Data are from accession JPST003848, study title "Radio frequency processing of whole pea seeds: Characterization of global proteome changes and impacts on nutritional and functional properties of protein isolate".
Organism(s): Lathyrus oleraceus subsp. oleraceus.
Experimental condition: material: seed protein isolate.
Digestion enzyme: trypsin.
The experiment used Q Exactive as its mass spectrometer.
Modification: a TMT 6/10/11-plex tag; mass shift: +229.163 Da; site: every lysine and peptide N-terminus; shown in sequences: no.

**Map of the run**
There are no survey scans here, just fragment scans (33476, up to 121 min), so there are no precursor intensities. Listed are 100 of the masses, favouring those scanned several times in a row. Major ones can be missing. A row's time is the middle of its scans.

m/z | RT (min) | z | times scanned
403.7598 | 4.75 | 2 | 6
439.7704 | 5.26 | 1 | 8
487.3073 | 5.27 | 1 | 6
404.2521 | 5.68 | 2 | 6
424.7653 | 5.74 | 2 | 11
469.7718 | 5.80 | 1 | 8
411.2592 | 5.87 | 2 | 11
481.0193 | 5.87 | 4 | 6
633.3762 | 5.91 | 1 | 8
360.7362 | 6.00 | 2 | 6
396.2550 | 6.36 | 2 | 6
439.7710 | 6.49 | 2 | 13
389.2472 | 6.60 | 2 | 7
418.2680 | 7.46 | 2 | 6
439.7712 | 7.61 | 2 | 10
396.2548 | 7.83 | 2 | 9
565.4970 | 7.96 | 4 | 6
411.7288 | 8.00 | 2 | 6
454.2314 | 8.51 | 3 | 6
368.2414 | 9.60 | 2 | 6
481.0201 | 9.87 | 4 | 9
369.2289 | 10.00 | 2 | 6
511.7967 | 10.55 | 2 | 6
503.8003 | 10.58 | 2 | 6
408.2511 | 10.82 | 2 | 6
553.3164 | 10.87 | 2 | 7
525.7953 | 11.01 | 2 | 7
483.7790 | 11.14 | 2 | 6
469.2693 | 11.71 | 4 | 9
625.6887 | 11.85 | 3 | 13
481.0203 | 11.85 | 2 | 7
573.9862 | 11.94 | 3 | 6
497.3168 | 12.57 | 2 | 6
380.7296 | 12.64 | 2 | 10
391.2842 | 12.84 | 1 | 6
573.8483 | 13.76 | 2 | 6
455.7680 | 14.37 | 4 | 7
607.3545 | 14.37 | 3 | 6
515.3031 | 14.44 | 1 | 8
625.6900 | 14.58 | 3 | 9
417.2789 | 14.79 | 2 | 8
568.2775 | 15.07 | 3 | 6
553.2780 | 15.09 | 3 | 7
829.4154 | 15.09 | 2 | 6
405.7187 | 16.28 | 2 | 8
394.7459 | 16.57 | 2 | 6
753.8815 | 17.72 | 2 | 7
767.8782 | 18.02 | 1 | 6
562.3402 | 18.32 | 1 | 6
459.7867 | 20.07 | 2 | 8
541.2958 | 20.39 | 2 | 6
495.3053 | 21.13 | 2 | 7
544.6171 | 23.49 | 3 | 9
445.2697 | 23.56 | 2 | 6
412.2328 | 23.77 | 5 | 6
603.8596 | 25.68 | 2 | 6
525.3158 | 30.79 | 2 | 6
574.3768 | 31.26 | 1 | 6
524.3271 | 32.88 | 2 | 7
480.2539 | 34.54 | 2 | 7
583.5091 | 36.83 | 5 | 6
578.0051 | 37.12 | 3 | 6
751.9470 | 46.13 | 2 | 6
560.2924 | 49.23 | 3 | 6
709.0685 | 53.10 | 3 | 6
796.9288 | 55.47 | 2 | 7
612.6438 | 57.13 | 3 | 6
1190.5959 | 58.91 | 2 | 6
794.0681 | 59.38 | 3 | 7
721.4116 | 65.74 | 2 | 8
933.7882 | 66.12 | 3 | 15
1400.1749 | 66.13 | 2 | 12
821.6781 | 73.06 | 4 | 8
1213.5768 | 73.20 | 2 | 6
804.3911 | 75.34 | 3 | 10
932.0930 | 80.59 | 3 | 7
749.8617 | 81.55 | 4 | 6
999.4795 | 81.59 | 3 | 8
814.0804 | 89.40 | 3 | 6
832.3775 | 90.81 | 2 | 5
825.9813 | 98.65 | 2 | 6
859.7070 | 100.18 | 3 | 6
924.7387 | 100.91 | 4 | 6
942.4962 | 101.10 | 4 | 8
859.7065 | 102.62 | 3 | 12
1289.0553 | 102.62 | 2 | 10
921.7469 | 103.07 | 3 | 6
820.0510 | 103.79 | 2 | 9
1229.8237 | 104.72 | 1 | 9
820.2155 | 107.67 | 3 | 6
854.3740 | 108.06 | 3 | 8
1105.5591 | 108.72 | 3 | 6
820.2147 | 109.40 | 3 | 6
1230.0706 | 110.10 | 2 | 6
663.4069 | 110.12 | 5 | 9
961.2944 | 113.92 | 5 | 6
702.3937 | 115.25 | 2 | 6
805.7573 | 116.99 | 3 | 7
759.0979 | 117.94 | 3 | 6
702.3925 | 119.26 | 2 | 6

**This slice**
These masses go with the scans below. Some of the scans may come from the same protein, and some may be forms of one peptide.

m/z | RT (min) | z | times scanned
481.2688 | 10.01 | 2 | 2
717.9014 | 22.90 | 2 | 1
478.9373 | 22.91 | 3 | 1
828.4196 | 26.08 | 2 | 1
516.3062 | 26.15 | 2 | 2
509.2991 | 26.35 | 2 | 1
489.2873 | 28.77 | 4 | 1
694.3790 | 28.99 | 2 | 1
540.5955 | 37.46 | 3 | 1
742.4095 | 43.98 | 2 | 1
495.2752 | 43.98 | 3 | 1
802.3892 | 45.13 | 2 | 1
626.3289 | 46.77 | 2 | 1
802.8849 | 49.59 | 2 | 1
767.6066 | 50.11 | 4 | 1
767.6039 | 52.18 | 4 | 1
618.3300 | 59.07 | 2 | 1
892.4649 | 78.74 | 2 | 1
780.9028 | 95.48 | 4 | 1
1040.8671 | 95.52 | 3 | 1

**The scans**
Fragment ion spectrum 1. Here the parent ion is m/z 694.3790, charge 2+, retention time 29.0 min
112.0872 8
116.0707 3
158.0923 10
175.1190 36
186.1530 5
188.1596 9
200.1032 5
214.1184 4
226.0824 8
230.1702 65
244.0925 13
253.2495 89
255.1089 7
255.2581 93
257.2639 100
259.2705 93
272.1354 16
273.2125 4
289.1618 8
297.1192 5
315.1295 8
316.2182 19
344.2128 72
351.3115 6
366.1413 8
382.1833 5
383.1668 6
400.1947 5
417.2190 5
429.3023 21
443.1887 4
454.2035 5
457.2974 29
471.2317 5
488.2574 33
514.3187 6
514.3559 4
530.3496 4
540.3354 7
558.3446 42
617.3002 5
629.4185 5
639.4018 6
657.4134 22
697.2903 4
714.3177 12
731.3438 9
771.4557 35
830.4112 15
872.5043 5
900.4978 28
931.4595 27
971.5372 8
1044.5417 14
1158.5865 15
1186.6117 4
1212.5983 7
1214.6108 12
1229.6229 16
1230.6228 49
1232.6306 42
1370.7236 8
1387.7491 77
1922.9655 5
Sequence: NITVNEAQNR [firm]
Source protein: RRM domain-containing protein (KIW84_074267, A0A9D4VRV7)
Fragment assignments:
112.0872 → R-NH3 immonium
158.0923 → y1-NH3
175.1190 → y1
230.1702 → whole tag
272.1354 → y2-NH3
289.1618 → y2
297.1192 → int(NEA-H2O)
315.1295 → int(NEA)
316.2182 → a1
344.2128 → b1
400.1947 → y3-NH3
417.2190 → y3
429.3023 → a2
443.1887 → int(NEAQ)
457.2974 → b2
471.2317 → y4-NH3
488.2574 → y4
530.3496 → a3
540.3354 → b3-H2O
558.3446 → b3
617.3002 → y5
629.4185 → a4
639.4018 → b4-H2O
657.4134 → b4
714.3177 → y6-NH3
731.3438 → y6
771.4557 → b5
830.4112 → y7
872.5043 → a6
900.4978 → b6
931.4595 → y8
971.5372 → b7
1044.5417 → y9
1387.7491 → precursor

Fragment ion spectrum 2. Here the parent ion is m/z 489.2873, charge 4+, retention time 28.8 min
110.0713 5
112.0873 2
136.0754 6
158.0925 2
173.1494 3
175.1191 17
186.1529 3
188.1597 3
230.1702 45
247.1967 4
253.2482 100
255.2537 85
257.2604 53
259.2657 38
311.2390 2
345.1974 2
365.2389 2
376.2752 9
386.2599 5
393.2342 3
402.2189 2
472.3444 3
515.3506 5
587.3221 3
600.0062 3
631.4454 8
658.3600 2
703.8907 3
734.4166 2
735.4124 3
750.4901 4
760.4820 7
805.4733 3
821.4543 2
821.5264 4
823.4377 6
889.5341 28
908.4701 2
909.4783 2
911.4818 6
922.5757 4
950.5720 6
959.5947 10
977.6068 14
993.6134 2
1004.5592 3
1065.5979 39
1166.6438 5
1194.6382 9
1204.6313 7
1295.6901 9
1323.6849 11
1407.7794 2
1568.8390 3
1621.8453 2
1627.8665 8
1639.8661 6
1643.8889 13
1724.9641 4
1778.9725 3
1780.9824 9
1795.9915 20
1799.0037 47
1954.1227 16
Sequence: YKAEDEEVKR [firm]
Source protein: Heat shock protein hsp70 (hsp70, Q40980)
Fragment assignments:
112.0873 → R-NH3 immonium
136.0754 → Y immonium
158.0925 → y1-NH3
175.1191 → y1
230.1702 → whole tag
365.2389 → a1
393.2342 → b1
402.2189 → y8 3+
515.3506 → y2-NH3
631.4454 → y3
750.4901 → b2
760.4820 → y4
821.5264 → b3
889.5341 → y5
922.5757 → a4
950.5720 → b4
1004.5592 → y6
1065.5979 → b5
1166.6438 → a6
1194.6382 → b6
1204.6313 → y8
1295.6901 → a7
1323.6849 → b7
1954.1227 → precursor

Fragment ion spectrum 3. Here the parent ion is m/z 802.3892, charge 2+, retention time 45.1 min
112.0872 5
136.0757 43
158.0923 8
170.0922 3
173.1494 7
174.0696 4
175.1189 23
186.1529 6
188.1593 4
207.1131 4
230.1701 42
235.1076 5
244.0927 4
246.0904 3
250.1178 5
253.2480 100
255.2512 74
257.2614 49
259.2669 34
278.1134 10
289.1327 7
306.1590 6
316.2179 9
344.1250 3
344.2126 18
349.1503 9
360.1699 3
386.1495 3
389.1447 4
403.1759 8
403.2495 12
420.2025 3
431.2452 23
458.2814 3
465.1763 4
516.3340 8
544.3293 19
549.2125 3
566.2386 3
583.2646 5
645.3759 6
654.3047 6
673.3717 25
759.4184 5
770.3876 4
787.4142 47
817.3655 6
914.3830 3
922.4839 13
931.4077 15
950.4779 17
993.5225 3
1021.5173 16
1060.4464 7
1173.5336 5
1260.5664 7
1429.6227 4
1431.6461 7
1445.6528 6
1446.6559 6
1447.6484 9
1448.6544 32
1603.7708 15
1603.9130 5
Sequence: NSLENYAYNMR [firm]
Source protein: Heat shock protein hsp70 (hsp70, Q40980)
Fragment assignments:
112.0872 → R-NH3 immonium
136.0757 → Y immonium
158.0923 → y1-NH3
175.1189 → y1
207.1131 → int(YA-CO)
230.1701 → whole tag
235.1076 → int(YA)
244.0927 → int(EN)
246.0904 → int(NM)
250.1178 → int(NY-CO)
278.1134 → int(NY)
289.1327 → y2-NH3
306.1590 → y2
316.2179 → a1
344.2126 → b1
349.1503 → int(NYA)
403.1759 → y3-NH3
403.2495 → a2
420.2025 → y3
431.2452 → b2
516.3340 → a3
544.3293 → b3
566.2386 → y4-NH3
583.2646 → y4
645.3759 → a4
654.3047 → y5
673.3717 → b4
759.4184 → a5
770.3876 → b5-NH3
787.4142 → b5
817.3655 → y6
914.3830 → y7-NH3
922.4839 → a6
931.4077 → y7
950.4779 → b6
993.5225 → a7
1021.5173 → b7
1060.4464 → y8
1173.5336 → y9
1260.5664 → y10
1603.7708 → precursor

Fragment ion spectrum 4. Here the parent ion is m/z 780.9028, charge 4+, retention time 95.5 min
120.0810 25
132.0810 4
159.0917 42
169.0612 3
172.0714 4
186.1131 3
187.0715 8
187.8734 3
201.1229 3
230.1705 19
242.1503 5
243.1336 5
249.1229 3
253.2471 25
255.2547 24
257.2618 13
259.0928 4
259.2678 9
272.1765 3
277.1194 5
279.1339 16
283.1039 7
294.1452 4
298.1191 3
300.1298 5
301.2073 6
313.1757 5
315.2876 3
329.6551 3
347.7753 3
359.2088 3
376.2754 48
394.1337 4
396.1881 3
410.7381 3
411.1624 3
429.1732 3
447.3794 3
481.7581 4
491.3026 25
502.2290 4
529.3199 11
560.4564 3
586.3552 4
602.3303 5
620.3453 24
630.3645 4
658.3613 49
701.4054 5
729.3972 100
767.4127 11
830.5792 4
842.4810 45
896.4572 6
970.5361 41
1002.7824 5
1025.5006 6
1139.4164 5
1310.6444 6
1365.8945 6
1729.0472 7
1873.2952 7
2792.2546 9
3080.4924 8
Sequence: AVEEAIQWLEGNQLGEVEEFEDK [firm]
Source protein: Heat shock protein hsp70 (hsp70, Q40980)
Fragment assignments:
120.0810 → F immonium
159.0917 → W immonium
169.0612 → int(EG-H2O)
172.0714 → int(GN)
187.0715 → int(EG)
230.1705 → whole tag
242.1503 → int(IQ)
243.1336 → int(LE)
249.1229 → int(EF-CO)
259.0928 → int(EE)
277.1194 → int(EF)
300.1298 → int(GNQ)
301.2073 → b1
376.2754 → y1
429.1732 → int(EGNQ)
491.3026 → y2
529.3199 → b3
602.3303 → y3-H2O
620.3453 → y3
630.3645 → a4
658.3613 → b4
701.4054 → a5
729.3972 → b5
767.4127 → y4
842.4810 → b6
896.4572 → y5
970.5361 → b7
1025.5006 → y6

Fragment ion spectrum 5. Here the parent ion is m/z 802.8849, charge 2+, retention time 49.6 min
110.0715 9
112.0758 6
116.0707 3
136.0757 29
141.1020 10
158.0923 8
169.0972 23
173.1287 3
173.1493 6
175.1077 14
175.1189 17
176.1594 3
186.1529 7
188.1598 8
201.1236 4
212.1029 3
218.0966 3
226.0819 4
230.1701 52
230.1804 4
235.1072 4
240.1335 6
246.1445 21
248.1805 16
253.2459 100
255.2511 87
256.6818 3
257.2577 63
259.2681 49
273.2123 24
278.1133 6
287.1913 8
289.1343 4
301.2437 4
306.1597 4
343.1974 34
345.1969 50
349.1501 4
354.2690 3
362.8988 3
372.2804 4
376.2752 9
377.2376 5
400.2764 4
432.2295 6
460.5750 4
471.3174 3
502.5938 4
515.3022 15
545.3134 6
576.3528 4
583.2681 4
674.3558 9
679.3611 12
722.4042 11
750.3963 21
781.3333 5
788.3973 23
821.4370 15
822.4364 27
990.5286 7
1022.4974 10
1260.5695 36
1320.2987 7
Relative to scan 3, the neutral mass is about 0.99 Da heavier. The peaks in common include that scan's y1, y2, y4 and y10. Moved by the same mass: that scan's b1 to 345.1969, b2 to 432.2295, b3 to 545.3134, b4 to 674.3558, b5 to 788.3973.
Sequence: N(deam)SLENYAYNMR [firm]
Source protein: Heat shock protein hsp70 (hsp70, Q40980)
Fragment assignments:
136.0757 → Y immonium
158.0923 → y1-NH3
175.1189 → y1
230.1701 → whole tag
289.1343 → y2-NH3
306.1597 → y2
345.1969 → b1
349.1501 → int(NYA)
432.2295 → b2
545.3134 → b3
583.2681 → y4
674.3558 → b4
788.3973 → b5
1022.4974 → b7
1260.5695 → y10

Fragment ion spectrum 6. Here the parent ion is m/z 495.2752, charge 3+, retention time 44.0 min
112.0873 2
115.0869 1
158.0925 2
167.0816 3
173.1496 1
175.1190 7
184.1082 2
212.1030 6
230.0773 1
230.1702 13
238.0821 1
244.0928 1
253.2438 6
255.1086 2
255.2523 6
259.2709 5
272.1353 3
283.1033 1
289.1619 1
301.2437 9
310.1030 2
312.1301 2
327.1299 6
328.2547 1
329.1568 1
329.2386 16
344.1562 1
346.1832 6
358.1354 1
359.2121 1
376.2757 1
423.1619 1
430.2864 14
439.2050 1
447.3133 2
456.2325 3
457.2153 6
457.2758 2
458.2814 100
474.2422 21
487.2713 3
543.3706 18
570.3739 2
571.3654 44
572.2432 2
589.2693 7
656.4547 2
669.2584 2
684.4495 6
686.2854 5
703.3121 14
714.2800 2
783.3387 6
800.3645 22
Sequence: VEIIPNDQGNR [firm]
Source protein: Heat shock protein hsp70 (hsp70, Q40980)
Fragment assignments:
112.0873 → R-NH3 immonium
158.0925 → y1-NH3
175.1190 → y1
184.1082 → int(PN-CO)
212.1030 → int(PN)
230.0773 → int(ND)
230.1702 → whole tag
244.0928 → int(DQ)
272.1353 → y2-NH3
289.1619 → y2
301.2437 → a1
327.1299 → int(PND)
329.1568 → y3-NH3
329.2386 → b1
346.1832 → y3
358.1354 → int(NDQ)
430.2864 → a2
456.2325 → y4-H2O
457.2153 → y4-NH3
458.2814 → b2
474.2422 → y4
543.3706 → a3
571.3654 → b3
572.2432 → y5-NH3
589.2693 → y5
656.4547 → a4
684.4495 → b4
686.2854 → y6-NH3
703.3121 → y6
783.3387 → y7-NH3
800.3645 → y7

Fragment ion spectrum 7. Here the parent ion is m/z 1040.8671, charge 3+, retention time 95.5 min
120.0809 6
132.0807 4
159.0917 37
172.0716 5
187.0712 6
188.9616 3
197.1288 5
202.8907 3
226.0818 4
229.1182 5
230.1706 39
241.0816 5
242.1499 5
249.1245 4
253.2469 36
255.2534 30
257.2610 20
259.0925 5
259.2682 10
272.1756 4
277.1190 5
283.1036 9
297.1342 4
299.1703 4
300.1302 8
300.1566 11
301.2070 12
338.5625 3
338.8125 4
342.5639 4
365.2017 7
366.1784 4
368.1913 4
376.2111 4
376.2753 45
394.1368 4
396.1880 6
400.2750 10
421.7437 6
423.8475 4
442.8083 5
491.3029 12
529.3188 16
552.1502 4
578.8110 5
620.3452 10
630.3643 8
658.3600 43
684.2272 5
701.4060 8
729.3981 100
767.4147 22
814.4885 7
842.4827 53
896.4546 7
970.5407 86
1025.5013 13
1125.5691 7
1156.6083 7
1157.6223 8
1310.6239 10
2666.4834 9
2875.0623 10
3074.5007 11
The same neutral mass as scan 4, at another charge and at about the same time. Recurring here: scan 4's b6, b7, y1, y2, y3, y4, y5 and y6.
Sequence: AVEEAIQWLEGNQLGEVEEFEDK [firm]
Source protein: Heat shock protein hsp70 (hsp70, Q40980)
Fragment assignments:
120.0809 → F immonium
159.0917 → W immonium
172.0716 → int(GN)
187.0712 → int(EG)
229.1182 → int(VE)
230.1706 → whole tag
241.0816 → int(EE-H2O)
242.1499 → int(IQ)
249.1245 → int(EF-CO)
259.0925 → int(EE)
277.1190 → int(EF)
299.1703 → int(QLG)
300.1302 → int(GNQ)
300.1566 → int(LEG)
301.2070 → b1
376.2753 → y1
400.2750 → b2
491.3029 → y2
529.3188 → b3
620.3452 → y3
630.3643 → a4
658.3600 → b4
701.4060 → a5
729.3981 → b5
767.4147 → y4
814.4885 → a6
842.4827 → b6
896.4546 → y5
970.5407 → b7
1025.5013 → y6
1310.6239 → y9

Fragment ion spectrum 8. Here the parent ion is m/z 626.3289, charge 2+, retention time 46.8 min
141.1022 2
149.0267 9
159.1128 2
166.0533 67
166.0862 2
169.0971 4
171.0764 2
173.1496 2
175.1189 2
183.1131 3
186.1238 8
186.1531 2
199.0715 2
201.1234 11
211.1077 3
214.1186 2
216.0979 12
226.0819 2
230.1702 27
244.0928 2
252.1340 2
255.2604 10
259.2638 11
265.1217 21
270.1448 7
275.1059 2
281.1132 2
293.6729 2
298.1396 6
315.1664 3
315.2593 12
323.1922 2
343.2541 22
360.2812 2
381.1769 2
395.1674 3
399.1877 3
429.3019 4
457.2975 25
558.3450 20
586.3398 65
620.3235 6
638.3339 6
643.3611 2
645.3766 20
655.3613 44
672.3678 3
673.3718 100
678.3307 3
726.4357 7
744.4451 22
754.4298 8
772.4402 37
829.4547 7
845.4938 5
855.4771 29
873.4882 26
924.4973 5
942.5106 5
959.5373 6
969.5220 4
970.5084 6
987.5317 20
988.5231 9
Sequence: LNESVTNVM(ox) [firm]
Source protein: SMP domain-containing protein (KIW84_065611, A0A9D4WHP1)
Fragment assignments:
166.0533 → y1
186.1238 → int(NV-CO)
201.1234 → y2-CH4SO
214.1186 → int(NV)
216.0979 → int(TN)
226.0819 → int(NE-H2O)
230.1702 → whole tag
244.0928 → int(NE)
265.1217 → y2
315.1664 → y3-CH4SO
315.2593 → a1
343.2541 → b1
429.3019 → a2
457.2975 → b2
558.3450 → a3
586.3398 → b3
645.3766 → a4
655.3613 → b4-H2O
673.3718 → b4
744.4451 → a5
754.4298 → b5-H2O
772.4402 → b5
845.4938 → a6
855.4771 → b6-H2O
873.4882 → b6
959.5373 → a7
969.5220 → b7-H2O
970.5084 → b7-NH3
987.5317 → b7

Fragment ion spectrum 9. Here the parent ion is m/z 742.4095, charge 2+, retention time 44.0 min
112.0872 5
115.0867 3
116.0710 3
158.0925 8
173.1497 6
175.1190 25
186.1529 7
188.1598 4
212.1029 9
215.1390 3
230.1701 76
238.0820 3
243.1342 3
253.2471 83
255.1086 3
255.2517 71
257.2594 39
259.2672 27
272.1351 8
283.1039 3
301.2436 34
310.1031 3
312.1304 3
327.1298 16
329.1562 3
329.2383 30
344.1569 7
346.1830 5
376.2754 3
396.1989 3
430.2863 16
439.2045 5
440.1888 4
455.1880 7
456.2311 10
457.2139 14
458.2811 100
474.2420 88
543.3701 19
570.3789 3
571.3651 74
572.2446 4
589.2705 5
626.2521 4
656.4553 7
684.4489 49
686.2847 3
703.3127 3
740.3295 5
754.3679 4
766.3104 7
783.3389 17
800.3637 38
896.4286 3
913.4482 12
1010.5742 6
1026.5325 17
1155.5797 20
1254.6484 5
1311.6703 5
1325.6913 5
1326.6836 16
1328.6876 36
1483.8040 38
Same neutral mass as scan 6, at another charge and at about the same time. The peaks in common include scan 6's b3, b4, y1, y3, y4, y5, y6 and y7.
Sequence: VEIIPNDQGNR [firm]
Source protein: Heat shock protein hsp70 (hsp70, Q40980)
Fragment assignments:
112.0872 → R-NH3 immonium
158.0925 → y1-NH3
175.1190 → y1
212.1029 → int(PN)
215.1390 → int(EI-CO)
230.1701 → whole tag
243.1342 → int(EI)
272.1351 → y2-NH3
301.2436 → a1
327.1298 → int(PND)
329.1562 → y3-NH3
329.2383 → b1
346.1830 → y3
430.2863 → a2
455.1880 → int(PNDQ)
456.2311 → y4-H2O
457.2139 → y4-NH3
458.2811 → b2
474.2420 → y4
543.3701 → a3
571.3651 → b3
572.2446 → y5-NH3
589.2705 → y5
626.2521 → int(PNDQGN)
656.4553 → a4
684.4489 → b4
686.2847 → y6-NH3
703.3127 → y6
783.3389 → y7-NH3
800.3637 → y7
896.4286 → y8-NH3
913.4482 → y8
1010.5742 → b7
1026.5325 → y9
1155.5797 → y10
1483.8040 → precursor

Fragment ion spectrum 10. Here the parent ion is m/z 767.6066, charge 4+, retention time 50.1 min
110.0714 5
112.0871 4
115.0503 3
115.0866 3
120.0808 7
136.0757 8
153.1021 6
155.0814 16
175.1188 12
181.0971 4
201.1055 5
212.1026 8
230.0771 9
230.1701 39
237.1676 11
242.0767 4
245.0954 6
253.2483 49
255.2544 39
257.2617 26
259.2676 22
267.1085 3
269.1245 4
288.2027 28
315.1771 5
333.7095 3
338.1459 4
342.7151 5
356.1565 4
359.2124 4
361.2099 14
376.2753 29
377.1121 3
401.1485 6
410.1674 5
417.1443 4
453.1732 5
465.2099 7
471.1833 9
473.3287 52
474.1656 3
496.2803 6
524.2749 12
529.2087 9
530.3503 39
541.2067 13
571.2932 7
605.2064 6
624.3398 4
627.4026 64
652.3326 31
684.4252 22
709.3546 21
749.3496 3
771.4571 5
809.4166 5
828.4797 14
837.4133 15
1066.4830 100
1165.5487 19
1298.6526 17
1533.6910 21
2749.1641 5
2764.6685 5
Sequence: MYQGGAGGDVPM(ox)GDGMPGGGSN(deam)GSGPGPK [good]
Source protein: Heat shock protein hsp70 (hsp70, Q40980)
Fragment assignments:
115.0503 → int(GG)
136.0757 → Y immonium
155.0814 → int(PG)
212.1026 → int(PGG)
230.0771 → int(GGD)
230.1701 → whole tag
237.1676 → y2 2+
245.0954 → int(PM(ox))
269.1245 → int(PGGG)
342.7151 → y5 2+
356.1565 → int(PGGGS)
361.2099 → b1
376.2753 → y1
377.1121 → int(M(ox)GDG)
401.1485 → int(DGMP)
417.1443 → int(PM(ox)GD)
471.1833 → int(PGGGSN(deam))
473.3287 → y2
474.1656 → int(PM(ox)GDG)
496.2803 → a2
524.2749 → b2
530.3503 → y3
605.2064 → int(PM(ox)GDGM)
624.3398 → a3
627.4026 → y4
652.3326 → b3
684.4252 → y5
709.3546 → b4
749.3496 → b5-NH3
771.4571 → y6
809.4166 → a6
828.4797 → y7
837.4133 → b6
1066.4830 → b9
1165.5487 → b10
1298.6526 → y13

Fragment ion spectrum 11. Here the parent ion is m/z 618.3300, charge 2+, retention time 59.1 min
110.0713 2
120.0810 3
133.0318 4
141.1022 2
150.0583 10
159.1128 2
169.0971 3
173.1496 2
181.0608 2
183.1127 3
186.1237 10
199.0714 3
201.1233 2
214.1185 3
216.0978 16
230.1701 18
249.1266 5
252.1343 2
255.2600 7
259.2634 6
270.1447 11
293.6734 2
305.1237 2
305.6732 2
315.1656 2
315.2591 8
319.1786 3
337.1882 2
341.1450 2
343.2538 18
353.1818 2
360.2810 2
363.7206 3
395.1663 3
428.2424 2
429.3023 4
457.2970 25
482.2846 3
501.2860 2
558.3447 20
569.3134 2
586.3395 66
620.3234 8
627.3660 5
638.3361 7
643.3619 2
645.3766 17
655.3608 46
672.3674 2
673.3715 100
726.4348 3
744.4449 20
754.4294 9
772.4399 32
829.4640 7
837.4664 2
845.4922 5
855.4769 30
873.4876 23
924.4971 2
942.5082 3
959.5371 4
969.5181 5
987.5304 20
Compared with scan 8, the neutral mass is about 16.00 Da lighter. Shared peaks include that scan's b1, b2, b3, b4, b5, b6 and b7. Shifted by that mass: that scan's y1 to 150.0583, y2 to 249.1266.
Sequence: LNESVTNVM [firm]
Source protein: SMP domain-containing protein (KIW84_065611, A0A9D4WHP1)
Fragment assignments:
150.0583 → y1
183.1127 → int(VT-H2O)
186.1237 → int(NV-CO)
201.1233 → int(VT)
214.1185 → int(NV)
216.0978 → int(TN)
230.1701 → whole tag
249.1266 → y2
315.1656 → int(VTN)
315.2591 → a1
343.2538 → b1
429.3023 → a2
457.2970 → b2
558.3447 → a3
569.3134 → b3-NH3
586.3395 → b3
645.3766 → a4
655.3608 → b4-H2O
673.3715 → b4
744.4449 → a5
754.4294 → b5-H2O
772.4399 → b5
845.4922 → a6
855.4769 → b6-H2O
873.4876 → b6
959.5371 → a7
969.5181 → b7-H2O
987.5304 → b7

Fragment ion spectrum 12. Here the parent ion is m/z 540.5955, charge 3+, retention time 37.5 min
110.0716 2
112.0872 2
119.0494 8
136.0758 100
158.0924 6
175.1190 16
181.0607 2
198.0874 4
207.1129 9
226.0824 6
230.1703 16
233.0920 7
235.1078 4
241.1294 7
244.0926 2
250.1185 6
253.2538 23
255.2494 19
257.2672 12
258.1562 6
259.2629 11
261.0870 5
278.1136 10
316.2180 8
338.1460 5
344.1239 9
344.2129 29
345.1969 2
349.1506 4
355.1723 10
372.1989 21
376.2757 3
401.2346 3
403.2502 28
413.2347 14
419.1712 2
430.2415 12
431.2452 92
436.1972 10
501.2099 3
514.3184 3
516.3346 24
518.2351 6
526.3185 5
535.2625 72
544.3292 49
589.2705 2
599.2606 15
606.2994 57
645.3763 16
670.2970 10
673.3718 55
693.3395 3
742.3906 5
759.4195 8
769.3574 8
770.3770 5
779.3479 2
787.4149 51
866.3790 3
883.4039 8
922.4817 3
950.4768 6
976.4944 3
Compared with scan 3, this peptide measures about 16.00 Da heavier. Shared peaks include that scan's b1, b2, b3, b4, b5, b6 and y1. Shifted by that mass: that scan's y3 to 436.1972, y4 to 599.2606, y5 to 670.2970.
Sequence: NSLENYAYNM(ox)R [firm]
Source protein: Heat shock protein hsp70 (hsp70, Q40980)
Fragment assignments:
112.0872 → R-NH3 immonium
136.0758 → Y immonium
158.0924 → y1-NH3
175.1190 → y1
207.1129 → int(YA-CO)
226.0824 → int(EN-H2O)
230.1703 → whole tag
235.1078 → int(YA)
244.0926 → int(EN)
250.1185 → int(NY-CO)
258.1562 → y2-CH4SO
278.1136 → int(NY)
316.2180 → a1
344.2129 → b1
349.1506 → int(NYA)
372.1989 → y3-CH4SO
403.2502 → a2
413.2347 → b2-H2O
419.1712 → y3-NH3
431.2452 → b2
436.1972 → y3
516.3346 → a3
526.3185 → b3-H2O
535.2625 → y4-CH4SO
544.3292 → b3
599.2606 → y4
606.2994 → y5-CH4SO
645.3763 → a4
670.2970 → y5
673.3718 → b4
759.4195 → a5
769.3574 → y6-CH4SO
787.4149 → b5
883.4039 → y7-CH4SO
922.4817 → a6
950.4768 → b6

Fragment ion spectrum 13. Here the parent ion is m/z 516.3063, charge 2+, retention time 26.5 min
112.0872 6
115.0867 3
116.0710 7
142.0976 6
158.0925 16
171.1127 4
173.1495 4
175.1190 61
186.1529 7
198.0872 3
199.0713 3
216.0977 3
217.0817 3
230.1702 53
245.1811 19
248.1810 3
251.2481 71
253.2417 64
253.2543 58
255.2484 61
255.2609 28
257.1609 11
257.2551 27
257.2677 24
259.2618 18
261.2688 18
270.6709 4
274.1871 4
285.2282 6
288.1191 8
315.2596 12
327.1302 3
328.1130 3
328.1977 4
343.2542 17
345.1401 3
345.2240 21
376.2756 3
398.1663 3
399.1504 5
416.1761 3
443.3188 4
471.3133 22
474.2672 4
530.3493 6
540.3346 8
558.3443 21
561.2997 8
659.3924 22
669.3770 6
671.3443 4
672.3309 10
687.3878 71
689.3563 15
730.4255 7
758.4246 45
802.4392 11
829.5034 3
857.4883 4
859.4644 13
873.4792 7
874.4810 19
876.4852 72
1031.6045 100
Sequence: LQSEAVR [firm]
Source protein: a variant or close relative of Ribosomal protein (KIW84_057210, A0A9D5AKQ6)
Fragment assignments:
112.0872 → R-NH3 immonium
158.0925 → y1-NH3
175.1190 → y1
230.1702 → whole tag
257.1609 → y2-NH3
274.1871 → y2
288.1191 → int(SEA)
315.2596 → a1
327.1302 → int(QSE-H2O)
328.1977 → y3-NH3
343.2542 → b1
345.1401 → int(QSE)
345.2240 → y3
416.1761 → int(QSEA)
443.3188 → a2
471.3133 → b2
474.2672 → y4
530.3493 → a3
540.3346 → b3-H2O
558.3443 → b3
561.2997 → y5
659.3924 → a4
669.3770 → b4-H2O
671.3443 → y6-H2O
672.3309 → y6-NH3
687.3878 → b4
689.3563 → y6
730.4255 → a5
758.4246 → b5
829.5034 → a6
857.4883 → b6
1031.6045 → precursor

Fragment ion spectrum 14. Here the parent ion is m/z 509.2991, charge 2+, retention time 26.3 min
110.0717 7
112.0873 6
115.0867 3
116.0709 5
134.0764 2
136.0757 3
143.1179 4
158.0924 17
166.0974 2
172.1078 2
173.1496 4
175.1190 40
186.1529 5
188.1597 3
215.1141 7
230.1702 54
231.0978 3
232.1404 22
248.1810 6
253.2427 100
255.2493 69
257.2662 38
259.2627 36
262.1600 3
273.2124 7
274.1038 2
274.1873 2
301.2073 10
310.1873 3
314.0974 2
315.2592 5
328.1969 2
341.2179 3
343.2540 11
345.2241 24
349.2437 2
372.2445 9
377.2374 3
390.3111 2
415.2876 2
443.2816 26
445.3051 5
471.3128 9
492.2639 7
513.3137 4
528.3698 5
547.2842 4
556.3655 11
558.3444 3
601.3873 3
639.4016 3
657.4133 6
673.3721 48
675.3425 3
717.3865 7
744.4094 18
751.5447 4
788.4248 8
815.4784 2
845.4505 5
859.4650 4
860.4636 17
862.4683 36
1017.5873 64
Sequence: LQSDAVR [fair]
Source protein: Ribosomal protein (KIW84_057210, A0A9D5AKQ6), if the peptide is right
Fragment assignments:
112.0873 → R-NH3 immonium
158.0924 → y1-NH3
175.1190 → y1
230.1702 → whole tag
274.1038 → int(SDA)
274.1873 → y2
315.2592 → a1
328.1969 → y3-NH3
343.2540 → b1
345.2241 → y3
471.3128 → b2
547.2842 → y5
558.3444 → b3
673.3721 → b4
675.3425 → y6
744.4094 → b5
1017.5873 → precursor

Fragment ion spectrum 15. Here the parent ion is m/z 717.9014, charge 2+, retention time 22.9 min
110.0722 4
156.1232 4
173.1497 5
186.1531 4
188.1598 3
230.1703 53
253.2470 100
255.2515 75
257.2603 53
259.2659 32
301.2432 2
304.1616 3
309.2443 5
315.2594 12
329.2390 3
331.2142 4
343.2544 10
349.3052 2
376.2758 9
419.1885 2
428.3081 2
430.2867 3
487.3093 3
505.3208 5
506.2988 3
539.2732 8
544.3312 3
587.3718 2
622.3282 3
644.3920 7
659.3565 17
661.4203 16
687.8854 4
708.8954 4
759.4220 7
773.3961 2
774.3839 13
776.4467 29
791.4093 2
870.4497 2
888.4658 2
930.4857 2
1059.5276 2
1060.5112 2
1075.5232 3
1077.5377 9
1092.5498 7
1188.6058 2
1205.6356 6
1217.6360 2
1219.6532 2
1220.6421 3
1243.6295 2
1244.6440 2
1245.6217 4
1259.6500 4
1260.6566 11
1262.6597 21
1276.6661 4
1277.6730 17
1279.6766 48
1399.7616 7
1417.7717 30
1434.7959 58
Sequence: LSNDDREK [firm]
Source protein: Heat shock protein hsp70 (hsp70, Q40980)
Fragment assignments:
230.1703 → whole tag
315.2594 → a1
343.2544 → b1
376.2758 → y1
430.2867 → b2
487.3093 → y2-H2O
505.3208 → y2
544.3312 → b3
644.3920 → y3-NH3
659.3565 → b4
661.4203 → y3
708.8954 → precursor-H2O 2+
759.4220 → y4-NH3
774.3839 → b5
776.4467 → y4
930.4857 → b6
1059.5276 → b7
1075.5232 → y7-NH3
1092.5498 → y7
1434.7959 → precursor

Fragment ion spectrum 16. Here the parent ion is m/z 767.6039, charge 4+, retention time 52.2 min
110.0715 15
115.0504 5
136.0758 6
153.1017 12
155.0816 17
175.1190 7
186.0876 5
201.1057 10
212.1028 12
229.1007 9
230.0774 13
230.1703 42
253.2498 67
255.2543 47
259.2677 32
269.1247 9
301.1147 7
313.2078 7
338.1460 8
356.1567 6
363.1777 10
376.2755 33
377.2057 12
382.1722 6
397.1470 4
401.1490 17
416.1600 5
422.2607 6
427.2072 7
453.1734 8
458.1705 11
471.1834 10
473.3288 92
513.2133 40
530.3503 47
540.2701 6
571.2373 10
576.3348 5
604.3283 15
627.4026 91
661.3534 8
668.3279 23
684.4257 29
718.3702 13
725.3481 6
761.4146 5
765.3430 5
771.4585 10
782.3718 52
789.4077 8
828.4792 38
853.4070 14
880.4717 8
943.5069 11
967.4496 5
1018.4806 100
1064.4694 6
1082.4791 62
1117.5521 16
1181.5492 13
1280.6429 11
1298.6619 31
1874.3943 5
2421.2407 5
The same precursor as scan 10, but 2 min later. A modification may sit on another residue here, which would move the fragments between the two sites. Recurring here: scan 10's y1, y2, y3, y4, y5, y6, y7 and y13.
Sequence: M(ox)YQGGAGGDVPMGDGMPGGGSN(deam)GSGPGPK [good]
Source protein: Heat shock protein hsp70 (hsp70, Q40980)
Fragment assignments:
115.0504 → int(GG)
136.0758 → Y immonium
155.0816 → int(PG)
186.0876 → int(QG)
201.1057 → int(PM-CO)
212.1028 → int(PGG)
229.1007 → int(PM)
230.0774 → int(GGD)
230.1703 → whole tag
269.1247 → int(PGGG)
301.1147 → int(AGGD)
356.1567 → int(PGGGS)
376.2755 → y1
377.2057 → b1
401.1490 → int(PMGD)
458.1705 → int(PMGDG)
471.1834 → int(PGGGSN(deam))
473.3288 → y2
530.3503 → y3
540.2701 → b2
604.3283 → b3-CH4SO
627.4026 → y4
661.3534 → b4-CH4SO
668.3279 → b3
684.4257 → y5
718.3702 → b5-CH4SO
725.3481 → b4
765.3430 → b5-NH3
771.4585 → y6
782.3718 → b5
789.4077 → b6-CH4SO
828.4792 → y7
853.4070 → b6
943.5069 → y8
967.4496 → b8
1018.4806 → b9-CH4SO
1064.4694 → b9-H2O
1082.4791 → b9
1117.5521 → b10-CH4SO
1181.5492 → b10
1280.6429 → y13-H2O
1298.6619 → y13

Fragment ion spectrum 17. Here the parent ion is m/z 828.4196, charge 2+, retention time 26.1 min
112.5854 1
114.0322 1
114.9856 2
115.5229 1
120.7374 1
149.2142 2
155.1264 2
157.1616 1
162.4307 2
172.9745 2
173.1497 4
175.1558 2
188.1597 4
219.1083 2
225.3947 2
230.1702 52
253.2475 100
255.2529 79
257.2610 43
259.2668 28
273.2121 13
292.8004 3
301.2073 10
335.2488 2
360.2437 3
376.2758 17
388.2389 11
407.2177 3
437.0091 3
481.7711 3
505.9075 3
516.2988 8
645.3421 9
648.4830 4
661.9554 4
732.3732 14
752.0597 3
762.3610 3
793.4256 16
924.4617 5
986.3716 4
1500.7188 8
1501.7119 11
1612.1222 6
Sequence: ASQESMGSGSEK [firm]
Source protein: Heat shock 70 kDa protein 8 (KIW84_065475, A0A9D5A9T4)
Fragment assignments:
230.1702 → whole tag
273.2121 → a1
301.2073 → b1
360.2437 → a2
376.2758 → y1
388.2389 → b2
516.2988 → b3
645.3421 → b4
732.3732 → b5
793.4256 → y6
924.4617 → y7

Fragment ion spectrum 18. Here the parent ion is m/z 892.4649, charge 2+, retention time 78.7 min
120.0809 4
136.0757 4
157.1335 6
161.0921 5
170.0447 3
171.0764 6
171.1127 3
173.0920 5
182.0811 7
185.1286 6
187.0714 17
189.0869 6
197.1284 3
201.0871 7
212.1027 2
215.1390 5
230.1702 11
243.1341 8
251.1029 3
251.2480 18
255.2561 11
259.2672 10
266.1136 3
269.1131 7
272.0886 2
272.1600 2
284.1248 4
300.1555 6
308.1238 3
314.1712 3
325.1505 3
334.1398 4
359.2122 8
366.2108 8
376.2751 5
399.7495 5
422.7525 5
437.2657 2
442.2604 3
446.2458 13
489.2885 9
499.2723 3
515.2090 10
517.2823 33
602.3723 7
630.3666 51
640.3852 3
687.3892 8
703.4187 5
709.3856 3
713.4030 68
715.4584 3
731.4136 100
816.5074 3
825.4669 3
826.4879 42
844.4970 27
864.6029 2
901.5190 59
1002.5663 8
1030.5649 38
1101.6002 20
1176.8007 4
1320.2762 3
Sequence: ESALTIGEALEATSY [firm]
Source protein: SMP domain-containing protein (KIW84_065611, A0A9D4WHP1)
Fragment assignments:
136.0757 → Y immonium
157.1335 → int(AL-CO)
161.0921 → int(TS-CO)
171.0764 → int(TS-H2O)
171.1127 → int(IG)
173.0920 → int(AT)
182.0811 → y1
185.1286 → int(AL)
187.0714 → int(GE)
189.0869 → int(TS)
197.1284 → int(LT-H2O)
201.0871 → int(EA)
215.1390 → int(LT)
230.1702 → whole tag
243.1341 → int(LE)
251.1029 → y2-H2O
269.1131 → y2
272.1600 → int(SAL)
300.1555 → int(IGE)
314.1712 → int(EAL)
359.2122 → b1
446.2458 → b2
489.2885 → a3
499.2723 → b3-H2O
517.2823 → b3
602.3723 → a4
630.3666 → b4
703.4187 → a5
713.4030 → b5-H2O
731.4136 → b5
816.5074 → a6
826.4879 → b6-H2O
844.4970 → b6
901.5190 → b7
1002.5663 → a8
1030.5649 → b8
1101.6002 → b9

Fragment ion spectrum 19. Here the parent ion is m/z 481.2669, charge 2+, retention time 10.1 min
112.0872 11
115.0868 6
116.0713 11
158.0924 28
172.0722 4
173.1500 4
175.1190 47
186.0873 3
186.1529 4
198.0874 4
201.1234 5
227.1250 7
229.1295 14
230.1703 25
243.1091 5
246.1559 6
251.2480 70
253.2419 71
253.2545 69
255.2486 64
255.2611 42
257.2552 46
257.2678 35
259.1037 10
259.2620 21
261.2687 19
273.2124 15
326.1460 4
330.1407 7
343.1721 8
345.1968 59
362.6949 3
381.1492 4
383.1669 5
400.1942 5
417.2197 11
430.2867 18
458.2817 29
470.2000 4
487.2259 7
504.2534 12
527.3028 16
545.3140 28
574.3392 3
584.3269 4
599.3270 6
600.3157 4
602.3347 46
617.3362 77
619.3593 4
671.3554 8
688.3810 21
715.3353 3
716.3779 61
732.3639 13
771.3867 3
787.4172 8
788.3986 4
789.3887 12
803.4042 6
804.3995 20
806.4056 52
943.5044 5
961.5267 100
Sequence: DISGNAR [firm]
Source protein: Heat shock protein hsp70 (hsp70, Q40980)
Fragment assignments:
112.0872 → R-NH3 immonium
158.0924 → y1-NH3
175.1190 → y1
229.1295 → y2-NH3
230.1703 → whole tag
243.1091 → int(GNA)
246.1559 → y2
259.1037 → int(SGN)
330.1407 → int(SGNA)
343.1721 → y3-NH3
345.1968 → b1
400.1942 → y4-NH3
417.2197 → y4
430.2867 → a2
458.2817 → b2
487.2259 → y5-NH3
504.2534 → y5
527.3028 → b3-H2O
545.3140 → b3
574.3392 → a4
584.3269 → b4-H2O
599.3270 → y6-H2O
600.3157 → y6-NH3
602.3347 → b4
617.3362 → y6
688.3810 → a5
716.3779 → b5
787.4172 → b6
961.5267 → precursor

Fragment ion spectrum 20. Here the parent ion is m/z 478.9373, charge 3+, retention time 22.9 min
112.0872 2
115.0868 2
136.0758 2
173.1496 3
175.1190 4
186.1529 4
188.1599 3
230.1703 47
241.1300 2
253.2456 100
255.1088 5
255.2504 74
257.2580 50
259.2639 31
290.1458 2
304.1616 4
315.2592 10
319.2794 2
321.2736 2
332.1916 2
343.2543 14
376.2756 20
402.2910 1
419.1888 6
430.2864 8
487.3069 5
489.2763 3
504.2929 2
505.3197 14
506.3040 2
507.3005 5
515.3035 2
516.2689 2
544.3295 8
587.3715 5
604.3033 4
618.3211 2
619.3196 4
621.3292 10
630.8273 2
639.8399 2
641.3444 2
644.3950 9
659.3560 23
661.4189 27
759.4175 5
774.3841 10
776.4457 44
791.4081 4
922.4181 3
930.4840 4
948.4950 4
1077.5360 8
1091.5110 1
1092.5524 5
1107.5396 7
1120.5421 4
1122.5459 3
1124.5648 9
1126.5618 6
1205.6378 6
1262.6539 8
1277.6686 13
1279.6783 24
Same neutral mass as scan 15, in a different charge state and at about the same time. Recurring here: scan 15's b4, b5, b6, y1, y2, y3, y4 and y7.
Sequence: LSNDDREK [firm]
Source protein: Heat shock protein hsp70 (hsp70, Q40980)
Fragment assignments:
112.0872 → R-NH3 immonium
230.1703 → whole tag
315.2592 → a1
343.2543 → b1
376.2756 → y1
402.2910 → a2
430.2864 → b2
487.3069 → y2-H2O
505.3197 → y2
544.3295 → b3
641.3444 → b4-H2O
644.3950 → y3-NH3
659.3560 → b4
661.4189 → y3
759.4175 → y4-NH3
774.3841 → b5
776.4457 → y4
930.4840 → b6
1092.5524 → y7

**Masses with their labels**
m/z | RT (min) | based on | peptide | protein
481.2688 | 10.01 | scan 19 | DISGNAR | hsp70
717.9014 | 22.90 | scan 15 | LSNDDREK | hsp70
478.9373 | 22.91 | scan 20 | LSNDDREK | hsp70
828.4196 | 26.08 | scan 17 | ASQESMGSGSEK | Heat shock 70 kDa protein 8 (A0A9D5A9T4)
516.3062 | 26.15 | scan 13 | LQSEAVR | a variant or close relative of Ribosomal protein (A0A9D5AKQ6)
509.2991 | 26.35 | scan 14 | LQSDAVR (uncertain) | Ribosomal protein (A0A9D5AKQ6), if the peptide is right
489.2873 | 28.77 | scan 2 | YKAEDEEVKR | hsp70
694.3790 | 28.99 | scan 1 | NITVNEAQNR | RRM domain-containing protein (A0A9D4VRV7)
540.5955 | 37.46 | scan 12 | NSLENYAYNM(ox)R | hsp70
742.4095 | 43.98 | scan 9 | VEIIPNDQGNR | hsp70
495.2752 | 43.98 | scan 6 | VEIIPNDQGNR | hsp70
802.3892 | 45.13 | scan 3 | NSLENYAYNMR | hsp70
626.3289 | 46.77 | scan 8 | LNESVTNVM(ox) | SMP domain-containing protein (A0A9D4WHP1)
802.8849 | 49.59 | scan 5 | N(deam)SLENYAYNMR | hsp70
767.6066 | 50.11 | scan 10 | MYQGGAGGDVPM(ox)GDGMPGGGSN(deam)GSGPGPK | hsp70
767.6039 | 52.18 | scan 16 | M(ox)YQGGAGGDVPMGDGMPGGGSN(deam)GSGPGPK | hsp70
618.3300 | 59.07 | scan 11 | LNESVTNVM | SMP domain-containing protein (A0A9D4WHP1)
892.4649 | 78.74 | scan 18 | ESALTIGEALEATSY | SMP domain-containing protein (A0A9D4WHP1)
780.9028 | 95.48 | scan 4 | AVEEAIQWLEGNQLGEVEEFEDK | hsp70
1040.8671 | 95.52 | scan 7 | AVEEAIQWLEGNQLGEVEEFEDK | hsp70

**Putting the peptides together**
- Scans 2, 3, 4, 5, 6, 7, 9, 10, 12, 15, 16, 19 and 20: 7 peptides of Heat shock protein hsp70 (hsp70, Q40980). These scans cover residues 28-38, 257-263, 530-539, 545-555, 567-574, 578-600 and 615-643 of its 648 residues.
- Scans 8, 11 and 18: 2 peptides of SMP domain-containing protein (KIW84_065611, A0A9D4WHP1). These scans cover residues 128-142 and 251-259 of its 259 residues.